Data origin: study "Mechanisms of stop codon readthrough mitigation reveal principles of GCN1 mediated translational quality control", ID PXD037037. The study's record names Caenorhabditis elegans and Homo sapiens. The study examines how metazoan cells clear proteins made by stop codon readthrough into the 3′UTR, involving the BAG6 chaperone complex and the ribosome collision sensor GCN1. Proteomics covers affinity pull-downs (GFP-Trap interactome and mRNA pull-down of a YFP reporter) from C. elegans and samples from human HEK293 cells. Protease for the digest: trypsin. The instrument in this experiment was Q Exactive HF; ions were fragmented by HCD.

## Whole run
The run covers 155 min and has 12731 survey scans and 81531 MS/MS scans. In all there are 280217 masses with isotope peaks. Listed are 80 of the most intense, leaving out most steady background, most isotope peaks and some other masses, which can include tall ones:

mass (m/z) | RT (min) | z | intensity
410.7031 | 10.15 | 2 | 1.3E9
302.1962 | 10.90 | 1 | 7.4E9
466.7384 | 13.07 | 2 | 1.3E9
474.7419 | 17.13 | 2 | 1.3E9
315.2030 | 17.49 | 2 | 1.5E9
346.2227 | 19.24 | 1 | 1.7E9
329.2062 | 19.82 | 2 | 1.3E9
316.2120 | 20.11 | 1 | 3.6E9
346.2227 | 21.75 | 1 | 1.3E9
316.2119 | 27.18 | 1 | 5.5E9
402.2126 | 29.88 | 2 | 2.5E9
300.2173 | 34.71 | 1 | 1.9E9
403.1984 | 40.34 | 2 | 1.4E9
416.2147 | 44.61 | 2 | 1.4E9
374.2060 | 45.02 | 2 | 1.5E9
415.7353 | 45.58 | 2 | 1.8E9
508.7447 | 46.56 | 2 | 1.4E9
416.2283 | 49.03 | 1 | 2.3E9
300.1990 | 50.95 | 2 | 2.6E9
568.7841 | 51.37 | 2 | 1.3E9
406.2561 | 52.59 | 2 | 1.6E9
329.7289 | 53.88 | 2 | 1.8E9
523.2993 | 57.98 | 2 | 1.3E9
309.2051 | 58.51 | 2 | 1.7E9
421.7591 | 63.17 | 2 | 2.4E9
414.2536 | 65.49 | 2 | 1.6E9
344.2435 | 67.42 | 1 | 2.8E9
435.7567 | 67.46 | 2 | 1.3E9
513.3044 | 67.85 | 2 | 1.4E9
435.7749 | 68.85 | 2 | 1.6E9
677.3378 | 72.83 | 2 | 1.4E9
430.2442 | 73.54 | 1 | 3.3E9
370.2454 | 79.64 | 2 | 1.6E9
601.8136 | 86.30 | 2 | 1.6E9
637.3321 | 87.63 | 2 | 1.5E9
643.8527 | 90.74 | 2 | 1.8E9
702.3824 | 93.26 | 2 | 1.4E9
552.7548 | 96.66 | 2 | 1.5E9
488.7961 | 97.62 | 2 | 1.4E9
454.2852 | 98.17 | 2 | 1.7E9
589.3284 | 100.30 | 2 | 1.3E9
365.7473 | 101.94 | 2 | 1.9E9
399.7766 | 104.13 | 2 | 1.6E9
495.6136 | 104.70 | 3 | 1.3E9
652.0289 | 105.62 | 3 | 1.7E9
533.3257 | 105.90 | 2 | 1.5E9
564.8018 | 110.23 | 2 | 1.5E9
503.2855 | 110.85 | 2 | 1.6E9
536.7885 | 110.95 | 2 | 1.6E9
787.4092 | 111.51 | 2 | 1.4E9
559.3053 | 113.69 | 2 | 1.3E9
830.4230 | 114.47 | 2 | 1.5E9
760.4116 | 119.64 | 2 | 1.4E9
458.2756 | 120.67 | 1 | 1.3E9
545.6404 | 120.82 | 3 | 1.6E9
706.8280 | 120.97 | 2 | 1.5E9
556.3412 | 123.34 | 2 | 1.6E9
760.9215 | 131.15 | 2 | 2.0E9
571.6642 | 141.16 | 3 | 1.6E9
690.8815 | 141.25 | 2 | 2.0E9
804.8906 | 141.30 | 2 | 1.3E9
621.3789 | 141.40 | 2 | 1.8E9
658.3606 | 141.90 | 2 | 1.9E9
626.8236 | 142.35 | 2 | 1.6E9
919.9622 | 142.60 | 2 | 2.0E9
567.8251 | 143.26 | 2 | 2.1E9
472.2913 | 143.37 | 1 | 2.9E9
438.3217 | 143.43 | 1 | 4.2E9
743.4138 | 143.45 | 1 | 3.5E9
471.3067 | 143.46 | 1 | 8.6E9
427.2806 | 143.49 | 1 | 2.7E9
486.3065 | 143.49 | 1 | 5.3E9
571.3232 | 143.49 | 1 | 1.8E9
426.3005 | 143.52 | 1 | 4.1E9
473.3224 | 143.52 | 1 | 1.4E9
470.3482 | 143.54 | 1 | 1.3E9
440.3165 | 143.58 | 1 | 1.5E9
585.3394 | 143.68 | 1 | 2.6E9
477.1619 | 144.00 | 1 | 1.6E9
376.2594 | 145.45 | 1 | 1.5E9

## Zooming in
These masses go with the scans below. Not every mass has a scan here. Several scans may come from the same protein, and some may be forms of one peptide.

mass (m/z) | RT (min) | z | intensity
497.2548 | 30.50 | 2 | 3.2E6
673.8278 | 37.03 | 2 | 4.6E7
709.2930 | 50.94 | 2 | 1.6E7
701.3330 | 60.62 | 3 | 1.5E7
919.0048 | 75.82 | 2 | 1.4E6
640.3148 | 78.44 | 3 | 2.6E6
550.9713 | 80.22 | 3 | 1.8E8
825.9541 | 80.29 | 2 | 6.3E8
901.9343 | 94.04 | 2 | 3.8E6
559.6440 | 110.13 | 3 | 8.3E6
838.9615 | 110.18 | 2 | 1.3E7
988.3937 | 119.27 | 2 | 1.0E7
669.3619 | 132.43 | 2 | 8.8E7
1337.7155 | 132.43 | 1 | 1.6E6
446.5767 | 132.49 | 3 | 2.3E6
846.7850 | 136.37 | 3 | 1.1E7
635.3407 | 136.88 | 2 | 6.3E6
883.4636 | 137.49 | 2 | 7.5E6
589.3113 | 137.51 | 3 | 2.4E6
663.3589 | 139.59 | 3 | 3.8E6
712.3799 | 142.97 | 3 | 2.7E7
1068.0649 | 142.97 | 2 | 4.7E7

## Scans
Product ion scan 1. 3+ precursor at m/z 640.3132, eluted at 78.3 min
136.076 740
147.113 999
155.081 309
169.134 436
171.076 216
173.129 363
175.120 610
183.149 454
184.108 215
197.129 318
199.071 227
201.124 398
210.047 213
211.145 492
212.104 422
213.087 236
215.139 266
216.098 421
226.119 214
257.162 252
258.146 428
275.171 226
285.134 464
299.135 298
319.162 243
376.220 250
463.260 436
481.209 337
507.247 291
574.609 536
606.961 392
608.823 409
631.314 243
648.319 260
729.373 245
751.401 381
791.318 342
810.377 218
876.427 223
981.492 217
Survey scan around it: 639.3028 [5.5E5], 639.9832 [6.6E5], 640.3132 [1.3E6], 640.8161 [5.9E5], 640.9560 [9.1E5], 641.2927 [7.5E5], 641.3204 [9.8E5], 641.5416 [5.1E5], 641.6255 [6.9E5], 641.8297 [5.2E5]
Call: VPHEN(deam)SIQHDIESIGDK (confidence 45%); else VPHENSIQ(deam)HDIESIGDK (confidence 15%); else VPHENSIQHDIESIGDK isolated at M+1 (confidence 5%)
Assignments (top candidate): 147.113: y1+; 169.134: a2+; 197.129: b2+; 319.162: y3+; 507.247: y9++; 648.319: y6+; 876.427: y8+

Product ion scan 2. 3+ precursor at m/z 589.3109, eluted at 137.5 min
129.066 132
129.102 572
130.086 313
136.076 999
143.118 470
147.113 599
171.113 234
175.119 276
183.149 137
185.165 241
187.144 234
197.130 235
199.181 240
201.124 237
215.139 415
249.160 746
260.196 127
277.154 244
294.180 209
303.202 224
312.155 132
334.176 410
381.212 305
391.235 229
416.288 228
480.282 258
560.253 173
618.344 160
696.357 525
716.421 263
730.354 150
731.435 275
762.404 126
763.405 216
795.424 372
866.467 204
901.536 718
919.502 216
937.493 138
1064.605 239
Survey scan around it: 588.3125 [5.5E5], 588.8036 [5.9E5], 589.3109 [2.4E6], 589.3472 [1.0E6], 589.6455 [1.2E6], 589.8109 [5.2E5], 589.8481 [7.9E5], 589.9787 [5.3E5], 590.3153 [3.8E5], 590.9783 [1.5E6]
Call: GLQNM(ox)LGVAAVTDVSFK (confidence 99%)
Assignments: 129.102: y1-H2O+; 130.086: y1-NH3+; 143.118: a2+; 147.113: y1+; 171.113: b2+; 277.154: y2-NH3+; 294.180: y2+; 334.176: int VSF; 381.212: y3+; 480.282: y4+; 560.253: b5+; 696.357: y6+; 730.354: b7+; 795.424: y7+; 866.467: y8+; 919.502: y9-H2O+; 937.493: y9+

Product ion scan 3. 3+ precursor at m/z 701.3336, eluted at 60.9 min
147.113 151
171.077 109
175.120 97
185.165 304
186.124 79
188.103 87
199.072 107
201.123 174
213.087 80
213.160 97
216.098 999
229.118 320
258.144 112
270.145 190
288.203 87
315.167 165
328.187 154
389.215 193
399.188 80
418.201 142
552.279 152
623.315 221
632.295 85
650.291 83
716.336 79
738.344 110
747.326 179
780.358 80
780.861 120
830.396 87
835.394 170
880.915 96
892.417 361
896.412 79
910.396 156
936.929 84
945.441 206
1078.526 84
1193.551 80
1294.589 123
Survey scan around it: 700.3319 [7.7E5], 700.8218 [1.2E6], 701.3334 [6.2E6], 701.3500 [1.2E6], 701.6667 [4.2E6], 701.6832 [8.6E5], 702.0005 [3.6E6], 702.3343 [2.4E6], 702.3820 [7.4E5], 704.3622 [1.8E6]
Call: no peptide assigned

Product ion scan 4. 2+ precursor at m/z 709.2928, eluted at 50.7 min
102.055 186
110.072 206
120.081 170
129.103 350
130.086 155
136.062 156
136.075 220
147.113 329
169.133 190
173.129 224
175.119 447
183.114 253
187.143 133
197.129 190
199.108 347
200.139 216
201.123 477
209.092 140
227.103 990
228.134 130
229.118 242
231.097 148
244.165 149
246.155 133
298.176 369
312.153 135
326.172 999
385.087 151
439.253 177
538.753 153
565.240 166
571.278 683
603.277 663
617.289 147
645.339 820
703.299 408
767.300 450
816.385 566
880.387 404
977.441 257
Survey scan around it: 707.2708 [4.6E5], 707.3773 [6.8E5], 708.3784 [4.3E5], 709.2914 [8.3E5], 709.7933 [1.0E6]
Call: none found

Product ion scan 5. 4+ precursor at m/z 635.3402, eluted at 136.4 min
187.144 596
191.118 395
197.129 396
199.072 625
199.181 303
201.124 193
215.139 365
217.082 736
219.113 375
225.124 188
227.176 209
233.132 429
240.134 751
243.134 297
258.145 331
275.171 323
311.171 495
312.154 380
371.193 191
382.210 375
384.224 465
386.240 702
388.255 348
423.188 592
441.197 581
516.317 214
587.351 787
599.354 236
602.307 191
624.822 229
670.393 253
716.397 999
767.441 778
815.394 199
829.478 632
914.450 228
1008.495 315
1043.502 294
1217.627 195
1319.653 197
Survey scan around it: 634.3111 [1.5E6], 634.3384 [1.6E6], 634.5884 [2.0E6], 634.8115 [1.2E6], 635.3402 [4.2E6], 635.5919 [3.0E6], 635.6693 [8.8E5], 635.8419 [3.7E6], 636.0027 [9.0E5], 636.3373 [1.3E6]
Call: AFIADPSK(cm)FAAAAPAAAAAPAAAAPAAK (confidence 35%)
Assignments: 191.118: a2+; 201.124: y2-NH3+; 219.113: b2+; 240.134: int AAP; 311.171: int AAAP; 371.193: int PSK(cm); 382.210: int PAAAA; 384.224: y9++; 386.240: y4+; 599.354: y7+; 624.822: b12++; 670.393: y8+; 767.441: y9+; 1319.653: b13+

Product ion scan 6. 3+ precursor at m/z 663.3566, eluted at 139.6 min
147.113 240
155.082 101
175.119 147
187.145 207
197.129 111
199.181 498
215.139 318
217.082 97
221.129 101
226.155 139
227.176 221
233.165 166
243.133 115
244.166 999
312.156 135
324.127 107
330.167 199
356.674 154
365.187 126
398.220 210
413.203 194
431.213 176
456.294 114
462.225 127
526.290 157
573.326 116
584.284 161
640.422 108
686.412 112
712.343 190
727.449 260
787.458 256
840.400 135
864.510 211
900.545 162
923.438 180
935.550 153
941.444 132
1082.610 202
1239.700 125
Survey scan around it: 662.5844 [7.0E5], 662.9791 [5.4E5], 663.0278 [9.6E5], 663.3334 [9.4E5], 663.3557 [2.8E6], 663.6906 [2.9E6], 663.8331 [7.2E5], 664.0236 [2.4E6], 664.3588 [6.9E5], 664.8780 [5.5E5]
Call: LFHADQQTFLTLDTIPK (confidence 99%)
Assignments: 147.113: y1+; 187.145: int LT-CO; 197.129: int LT-H2O; 215.139: int LT; 217.082: int DT; 226.155: y2-H2O+; 233.165: a2+; 244.166: y2+; 312.156: int TLD-H2O; 330.167: int TLD; 356.674: b6++; 398.220: b3+; 431.213: int TLDT; 462.225: b8-H2O++; 573.326: y5+; 584.284: b5+; 686.412: y6+; 712.343: b6+; 787.458: y7+; 840.400: b7+; 900.545: y8+; 923.438: b8-H2O+; 941.444: b8+

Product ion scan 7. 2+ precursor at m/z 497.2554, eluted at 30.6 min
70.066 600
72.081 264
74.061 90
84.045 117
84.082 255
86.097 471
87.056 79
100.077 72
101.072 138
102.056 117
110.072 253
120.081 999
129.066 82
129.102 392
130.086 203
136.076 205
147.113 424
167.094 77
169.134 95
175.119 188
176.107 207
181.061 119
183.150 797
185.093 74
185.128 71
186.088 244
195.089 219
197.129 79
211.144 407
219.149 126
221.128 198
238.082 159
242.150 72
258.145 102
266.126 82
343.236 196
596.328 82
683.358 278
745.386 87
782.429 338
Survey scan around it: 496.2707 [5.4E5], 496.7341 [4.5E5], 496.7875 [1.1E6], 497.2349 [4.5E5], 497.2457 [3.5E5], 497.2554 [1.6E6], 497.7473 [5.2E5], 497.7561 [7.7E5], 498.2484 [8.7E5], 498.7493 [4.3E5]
Call: FTDQNLQK (confidence 90%)
Assignments: 74.061: imm(T); 84.045: imm(Q-NH3); 84.082: imm(K-NH3); 86.097: imm(L/I); 87.056: imm(N); 101.072: imm(Q); 120.081: imm(F); 129.102: y1-H2O+; 130.086: y1-NH3+; 147.113: y1+; 221.128: a2+; 258.145: y2-NH3+; 745.386: y6+

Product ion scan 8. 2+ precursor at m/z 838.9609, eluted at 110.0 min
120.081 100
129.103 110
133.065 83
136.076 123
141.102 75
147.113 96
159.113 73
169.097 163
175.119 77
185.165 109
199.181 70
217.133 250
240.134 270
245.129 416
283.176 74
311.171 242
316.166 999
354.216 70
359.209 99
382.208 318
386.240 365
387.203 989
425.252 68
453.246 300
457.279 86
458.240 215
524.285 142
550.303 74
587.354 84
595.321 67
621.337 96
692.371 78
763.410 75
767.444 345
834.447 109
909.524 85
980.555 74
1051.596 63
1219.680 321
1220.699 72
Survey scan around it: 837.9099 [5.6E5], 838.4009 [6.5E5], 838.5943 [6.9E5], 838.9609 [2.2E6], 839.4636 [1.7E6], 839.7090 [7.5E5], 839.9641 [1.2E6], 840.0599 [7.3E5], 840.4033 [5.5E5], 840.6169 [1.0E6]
Call: (+26)-FAAAAPAAAAAPAAAAPAAK (confidence 90%)
Assignments: 120.081: imm(F); 129.103: y1-H2O+; 141.102: int AP-CO; 147.113: y1+; 169.097: int AP; 217.133: a2+; 240.134: int AAP; 245.129: b2+; 311.171: int AAAP; 316.166: b3+; 359.209: a4+; 382.208: int PAAAA; 386.240: y4+; 387.203: b4+; 453.246: int PAAAAA; 457.279: y5+; 458.240: b5+; 767.444: y9+; 909.524: y11+; 980.555: y12+; 1051.596: y13+; 1219.680: y15+

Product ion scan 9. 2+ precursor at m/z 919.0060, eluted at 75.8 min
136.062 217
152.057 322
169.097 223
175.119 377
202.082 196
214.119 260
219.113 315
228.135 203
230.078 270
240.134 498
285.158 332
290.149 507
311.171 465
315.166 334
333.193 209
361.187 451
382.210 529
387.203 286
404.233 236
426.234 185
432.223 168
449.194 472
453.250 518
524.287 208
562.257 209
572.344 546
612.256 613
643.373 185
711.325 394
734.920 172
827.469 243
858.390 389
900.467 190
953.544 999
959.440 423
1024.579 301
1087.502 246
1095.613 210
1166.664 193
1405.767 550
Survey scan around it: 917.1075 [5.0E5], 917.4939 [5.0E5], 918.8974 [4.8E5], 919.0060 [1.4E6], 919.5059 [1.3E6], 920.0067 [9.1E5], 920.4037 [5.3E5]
Call: FAAAAPAAAAAPAAAAPAAK(cm)K (confidence 70%)
Assignments: 214.119: int AAA; 219.113: b2+; 240.134: int AAP; 285.158: int AAAA; 290.149: b3+; 311.171: int AAAP; 333.193: a4+; 361.187: b4+; 382.210: int PAAAA; 426.234: int PAAK(cm); 432.223: b5+; 572.344: y5+; 643.373: y6+; 953.544: y10+; 1024.579: y11+; 1095.613: y12+; 1166.664: y13+; 1405.767: y16+

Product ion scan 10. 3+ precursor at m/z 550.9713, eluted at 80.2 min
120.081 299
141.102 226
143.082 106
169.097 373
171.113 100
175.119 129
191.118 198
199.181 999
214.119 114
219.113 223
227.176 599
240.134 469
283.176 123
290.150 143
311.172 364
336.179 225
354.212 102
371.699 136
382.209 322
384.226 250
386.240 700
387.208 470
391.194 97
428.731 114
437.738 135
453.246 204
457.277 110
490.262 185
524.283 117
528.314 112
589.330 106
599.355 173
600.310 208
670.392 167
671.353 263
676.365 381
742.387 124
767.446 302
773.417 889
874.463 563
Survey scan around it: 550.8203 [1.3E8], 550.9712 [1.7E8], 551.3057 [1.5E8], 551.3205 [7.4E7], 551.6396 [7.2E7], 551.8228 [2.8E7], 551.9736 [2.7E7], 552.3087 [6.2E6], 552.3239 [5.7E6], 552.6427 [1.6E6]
Compared with scan 8, this peptide measures about 26.02 Da lighter. Shared peaks include that scan's y4+, y5+ and y9+. Shifted by that mass: that scan's b2+ to 219.113, b3+ to 290.150.
Call: FAAAAPAAAAAPAAAAPAAK (confidence 99%)
Assignments: 120.081: imm(F); 191.118: a2+; 214.119: int AAA; 219.113: b2+; 240.134: int AAP; 290.150: b3+; 311.172: int AAAP; 382.209: int PAAAA; 384.226: y9++; 386.240: y4+; 453.246: int PAAAAA; 457.277: y5+; 528.314: y6+; 599.355: y7+; 600.310: b7+; 670.392: y8+; 671.353: b8+; 742.387: b9+; 767.446: y9+
Probably mixed in: LITPSVVSER/2 at m/z 550.82, with 175.119: y1+; 227.176: b2+; 391.194: y3+; 490.262: y4+; 589.330: y5+; 676.365: y6+; 773.417: y7+; 874.463: y8+

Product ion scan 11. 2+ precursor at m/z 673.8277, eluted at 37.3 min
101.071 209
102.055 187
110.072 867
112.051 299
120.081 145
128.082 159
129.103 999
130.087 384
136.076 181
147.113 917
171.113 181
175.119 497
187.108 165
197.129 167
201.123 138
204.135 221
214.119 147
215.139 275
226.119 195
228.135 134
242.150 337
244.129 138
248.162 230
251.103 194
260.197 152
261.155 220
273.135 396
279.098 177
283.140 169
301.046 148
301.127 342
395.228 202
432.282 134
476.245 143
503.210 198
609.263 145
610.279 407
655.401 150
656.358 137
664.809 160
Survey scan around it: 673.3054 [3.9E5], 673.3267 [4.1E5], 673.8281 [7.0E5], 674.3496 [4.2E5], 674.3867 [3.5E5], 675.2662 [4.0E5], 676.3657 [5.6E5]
Call: HYAIGDNVSAGNK isolated at M+1 (confidence 35%)
Assignments: 110.072: imm(H); 129.103: y1-H2O+; 130.087: y1-NH3+; 136.076: imm(Y); 147.113: y1+; 242.150: int AIG; 244.129: y2-NH3+; 261.155: y2+; 273.135: a2+; 301.127: b2+; 476.245: y5+; 664.809: parent-NH3++

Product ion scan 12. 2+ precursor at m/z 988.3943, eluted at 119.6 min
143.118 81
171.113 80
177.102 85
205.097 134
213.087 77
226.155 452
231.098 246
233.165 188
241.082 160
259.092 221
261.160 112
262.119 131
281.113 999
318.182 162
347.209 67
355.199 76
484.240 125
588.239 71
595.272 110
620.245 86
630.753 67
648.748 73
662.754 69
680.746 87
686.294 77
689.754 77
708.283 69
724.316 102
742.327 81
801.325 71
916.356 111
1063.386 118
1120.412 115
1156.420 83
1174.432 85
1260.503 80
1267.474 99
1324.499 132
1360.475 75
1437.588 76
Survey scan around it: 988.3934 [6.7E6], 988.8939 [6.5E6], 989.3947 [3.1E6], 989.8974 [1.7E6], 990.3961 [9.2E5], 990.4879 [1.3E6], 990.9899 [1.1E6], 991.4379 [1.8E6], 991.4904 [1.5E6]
Call: EEPKEESDDDM(ox)GFGLFD (confidence 90%)
Assignments: 143.118: int GL-CO; 171.113: int GL; 177.102: int GF-CO; 205.097: int GF; 226.155: int PK; 231.098: a2+; 233.165: int LF-CO; 241.082: b2-H2O+; 259.092: b2+; 261.160: int LF; 262.119: int GFG; 281.113: y2+; 318.182: int FGL; 355.199: int EPK; 484.240: b4+; 595.272: b5-H2O+; 680.746: b12-H2O++; 689.754: b12++; 724.316: b6-H2O+; 742.327: b6+; 1156.420: b10-H2O+; 1174.432: b10+; 1360.475: b12-H2O+

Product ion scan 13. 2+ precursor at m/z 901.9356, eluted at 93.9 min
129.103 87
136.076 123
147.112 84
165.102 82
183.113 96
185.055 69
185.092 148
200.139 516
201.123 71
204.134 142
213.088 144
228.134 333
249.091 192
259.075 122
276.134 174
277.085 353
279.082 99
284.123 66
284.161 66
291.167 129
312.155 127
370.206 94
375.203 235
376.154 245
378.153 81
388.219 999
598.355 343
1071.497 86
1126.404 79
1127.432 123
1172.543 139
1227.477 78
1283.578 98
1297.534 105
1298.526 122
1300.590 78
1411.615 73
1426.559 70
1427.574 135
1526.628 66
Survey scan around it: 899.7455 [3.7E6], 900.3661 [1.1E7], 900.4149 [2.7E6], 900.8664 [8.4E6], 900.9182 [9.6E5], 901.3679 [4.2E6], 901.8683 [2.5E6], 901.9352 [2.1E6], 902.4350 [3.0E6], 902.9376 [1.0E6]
Call: NLFQQTDDNEPLPSGK (confidence 99%)
Assignments: 129.103: y1-H2O+; 147.112: y1+; 185.092: int PS; 200.139: a2+; 204.134: y2+; 228.134: b2+; 276.134: int FQ; 291.167: y3+; 370.206: y4-H2O+; 375.203: b3+; 388.219: y4+; 598.355: y6+; 1071.497: y10+; 1172.543: y11+; 1283.578: y12-NH3+; 1300.590: y12+

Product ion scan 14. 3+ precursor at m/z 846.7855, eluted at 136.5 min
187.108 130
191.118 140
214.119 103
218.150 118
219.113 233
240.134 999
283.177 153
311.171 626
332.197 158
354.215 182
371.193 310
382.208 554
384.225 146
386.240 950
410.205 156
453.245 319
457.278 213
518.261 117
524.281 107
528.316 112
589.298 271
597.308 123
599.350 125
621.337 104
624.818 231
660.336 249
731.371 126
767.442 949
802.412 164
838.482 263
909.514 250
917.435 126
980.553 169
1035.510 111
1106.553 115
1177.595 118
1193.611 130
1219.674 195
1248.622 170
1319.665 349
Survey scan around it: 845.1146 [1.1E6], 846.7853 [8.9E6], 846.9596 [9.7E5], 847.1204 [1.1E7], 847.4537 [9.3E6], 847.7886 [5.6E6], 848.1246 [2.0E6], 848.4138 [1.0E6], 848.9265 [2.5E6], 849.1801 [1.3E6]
Compared with scan 10, the neutral mass is about 887.44 Da heavier. Shared peaks include that scan's y4+, y5+, y6+, y7+, y9+ and y9++. Moved by the same mass: scan 10's b2+ to 1106.553 (b10+ here), b3+ to 1177.595 (b11+ here).
Call: AFIADPSK(cm)FAAAAPAAAAAPAAAAPAAK (confidence 70%)
Assignments: 191.118: a2+; 214.119: int AAA; 218.150: y2+; 219.113: b2+; 240.134: int AAP; 311.171: int AAAP; 332.197: b3+; 371.193: int PSK(cm); 382.208: int PAAAA; 384.225: y9++; 386.240: y4+; 453.245: int PAAAAA; 457.278: y5+; 518.261: b5+; 528.316: y6+; 589.298: b11++; 597.308: b6-H2O+; 599.350: y7+; 624.818: b12++; 660.336: b13++; 767.442: y9+; 838.482: y10+; 909.514: y11+; 980.553: y12+; 1035.510: b9+; 1106.553: b10+; 1177.595: b11+; 1219.674: y15+; 1248.622: b12+; 1319.665: b13+

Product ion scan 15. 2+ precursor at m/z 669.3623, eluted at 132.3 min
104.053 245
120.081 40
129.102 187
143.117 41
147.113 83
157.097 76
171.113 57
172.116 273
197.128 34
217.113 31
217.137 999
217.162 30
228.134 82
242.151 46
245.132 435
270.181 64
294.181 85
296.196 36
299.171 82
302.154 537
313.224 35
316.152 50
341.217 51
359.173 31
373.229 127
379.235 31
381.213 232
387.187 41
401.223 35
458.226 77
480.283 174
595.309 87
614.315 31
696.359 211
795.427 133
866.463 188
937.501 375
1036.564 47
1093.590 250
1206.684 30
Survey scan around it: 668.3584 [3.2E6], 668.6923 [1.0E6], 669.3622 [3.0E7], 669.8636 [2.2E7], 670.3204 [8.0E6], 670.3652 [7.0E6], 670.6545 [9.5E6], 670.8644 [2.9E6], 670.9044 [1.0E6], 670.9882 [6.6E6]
Compared with scan 2, this peptide measures about 428.20 Da lighter. The peaks in common include scan 2's y1+, y2+, y3+, y4+, y6+, y7+, y8+ and y9+. Moved by the same mass: scan 2's b7+ to 302.154 (b3+ here).
Call: MLGVAAVTDVSFK (confidence 99%)
Assignments: 104.053: imm(M); 120.081: imm(F); 129.102: y1-H2O+; 143.117: int LG-CO; 147.113: y1+; 157.097: int GV; 171.113: int LG; 217.137: a2+; 228.134: int GVA; 242.151: int VAA; 245.132: b2+; 270.181: int LGV; 294.181: y2+; 299.171: int GVAA; 302.154: b3+; 316.152: int VTD; 341.217: int LGVA; 373.229: a4+; 381.213: y3+; 387.187: int AVTD; 401.223: b4+; 480.283: y4+; 595.309: y5+; 696.359: y6+; 795.427: y7+; 866.463: y8+; 937.501: y9+; 1036.564: y10+; 1093.590: y11+; 1206.684: y12+

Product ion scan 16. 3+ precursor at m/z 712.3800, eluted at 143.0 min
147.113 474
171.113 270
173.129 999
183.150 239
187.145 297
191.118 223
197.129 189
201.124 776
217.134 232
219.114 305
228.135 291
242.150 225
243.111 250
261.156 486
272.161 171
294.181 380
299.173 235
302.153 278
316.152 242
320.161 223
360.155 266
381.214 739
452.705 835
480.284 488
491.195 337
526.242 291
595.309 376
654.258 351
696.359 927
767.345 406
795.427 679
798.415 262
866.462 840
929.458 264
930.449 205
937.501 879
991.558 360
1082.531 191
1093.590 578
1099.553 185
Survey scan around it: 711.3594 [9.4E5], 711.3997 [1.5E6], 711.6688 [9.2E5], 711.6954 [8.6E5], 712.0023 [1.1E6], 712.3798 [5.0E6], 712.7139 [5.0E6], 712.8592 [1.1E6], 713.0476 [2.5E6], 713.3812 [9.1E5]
Relative to scan 15, this peptide measures about 797.41 Da heavier. Shared peaks include that scan's y3+, y4+, y5+, y6+, y7+, y8+, y9+ and y11+. Moved by the same mass: scan 15's b3+ to 1099.553 (b11+ here).
Call: SLANGLQNMLGVAAVTDVSFK (confidence 99%)
Assignments: 147.113: y1+; 171.113: int GL; 173.129: a2+; 201.124: b2+; 228.135: int GVA; 242.150: int LQ; 243.111: int QN; 272.161: b3+; 294.181: y2+; 299.173: int LAN; 302.153: int MLG; 316.152: int VTD; 381.214: y3+; 480.284: y4+; 595.309: y5+; 696.359: y6+; 795.427: y7+; 798.415: b8+; 866.462: y8+; 929.458: b9+; 937.501: y9+; 1082.531: b11-NH3+; 1093.590: y11+; 1099.553: b11+

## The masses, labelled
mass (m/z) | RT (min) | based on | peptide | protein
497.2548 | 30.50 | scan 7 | FTDQNLQK | 5N226
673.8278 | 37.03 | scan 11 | HYAIGDNVSAGNK isolated at M+1 (only a guess) | itr-1, if the peptide is right
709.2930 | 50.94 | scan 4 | unknown | -
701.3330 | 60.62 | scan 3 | unknown | -
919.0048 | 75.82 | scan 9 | FAAAAPAAAAAPAAAAPAAK(cm)K (uncertain) | rplp-0, if the peptide is right
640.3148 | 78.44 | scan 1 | VPHEN(deam)SIQHDIESIGDK (only a guess) | 5N226, if the peptide is right
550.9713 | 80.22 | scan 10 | FAAAAPAAAAAPAAAAPAAK | rplp-0
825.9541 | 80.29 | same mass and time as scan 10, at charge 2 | FAAAAPAAAAAPAAAAPAAK | rplp-0
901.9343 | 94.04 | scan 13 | NLFQQTDDNEPLPSGK | 5N226
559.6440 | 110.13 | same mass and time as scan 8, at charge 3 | (+26)-FAAAAPAAAAAPAAAAPAAK | rplp-0
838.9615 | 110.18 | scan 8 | (+26)-FAAAAPAAAAAPAAAAPAAK | rplp-0
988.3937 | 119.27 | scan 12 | EEPKEESDDDM(ox)GFGLFD | rplp-0 (or a close relative)
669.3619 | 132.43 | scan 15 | MLGVAAVTDVSFK | rplp-0
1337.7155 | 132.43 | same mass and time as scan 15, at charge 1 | MLGVAAVTDVSFK | rplp-0
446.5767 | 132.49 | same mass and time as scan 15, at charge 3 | MLGVAAVTDVSFK | rplp-0
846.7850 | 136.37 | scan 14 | AFIADPSK(cm)FAAAAPAAAAAPAAAAPAAK (uncertain) | rplp-0, if the peptide is right
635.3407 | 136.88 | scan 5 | AFIADPSK(cm)FAAAAPAAAAAPAAAAPAAK (only a guess) | rplp-0, if the peptide is right
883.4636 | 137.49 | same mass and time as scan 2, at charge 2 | GLQNM(ox)LGVAAVTDVSFK | rplp-0
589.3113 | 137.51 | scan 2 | GLQNM(ox)LGVAAVTDVSFK | rplp-0
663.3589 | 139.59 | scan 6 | LFHADQQTFLTLDTIPK | itr-1
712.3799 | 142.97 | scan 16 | SLANGLQNMLGVAAVTDVSFK | rplp-0
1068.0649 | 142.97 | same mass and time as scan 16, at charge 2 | SLANGLQNMLGVAAVTDVSFK | rplp-0

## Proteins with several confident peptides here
- Scans 2, 8, 10, 12, 15 and 16: 5 peptides of Large ribosomal subunit protein uL10 (rplp-0, Q93572). These scans cover residues 240-260, 275-294 and 296-312 of its 312 residues. 1 of the peptides could also come from a close relative. Scans 5, 9 and 14 may belong here too.
- Scans 7 and 13: 2 peptides of Alpha-2-macroglobulin RAP C-terminal domain-containing protein (5N226, G5EF26). These scans cover residues 107-130 of its 316 residues. Scan 1 may belong here too.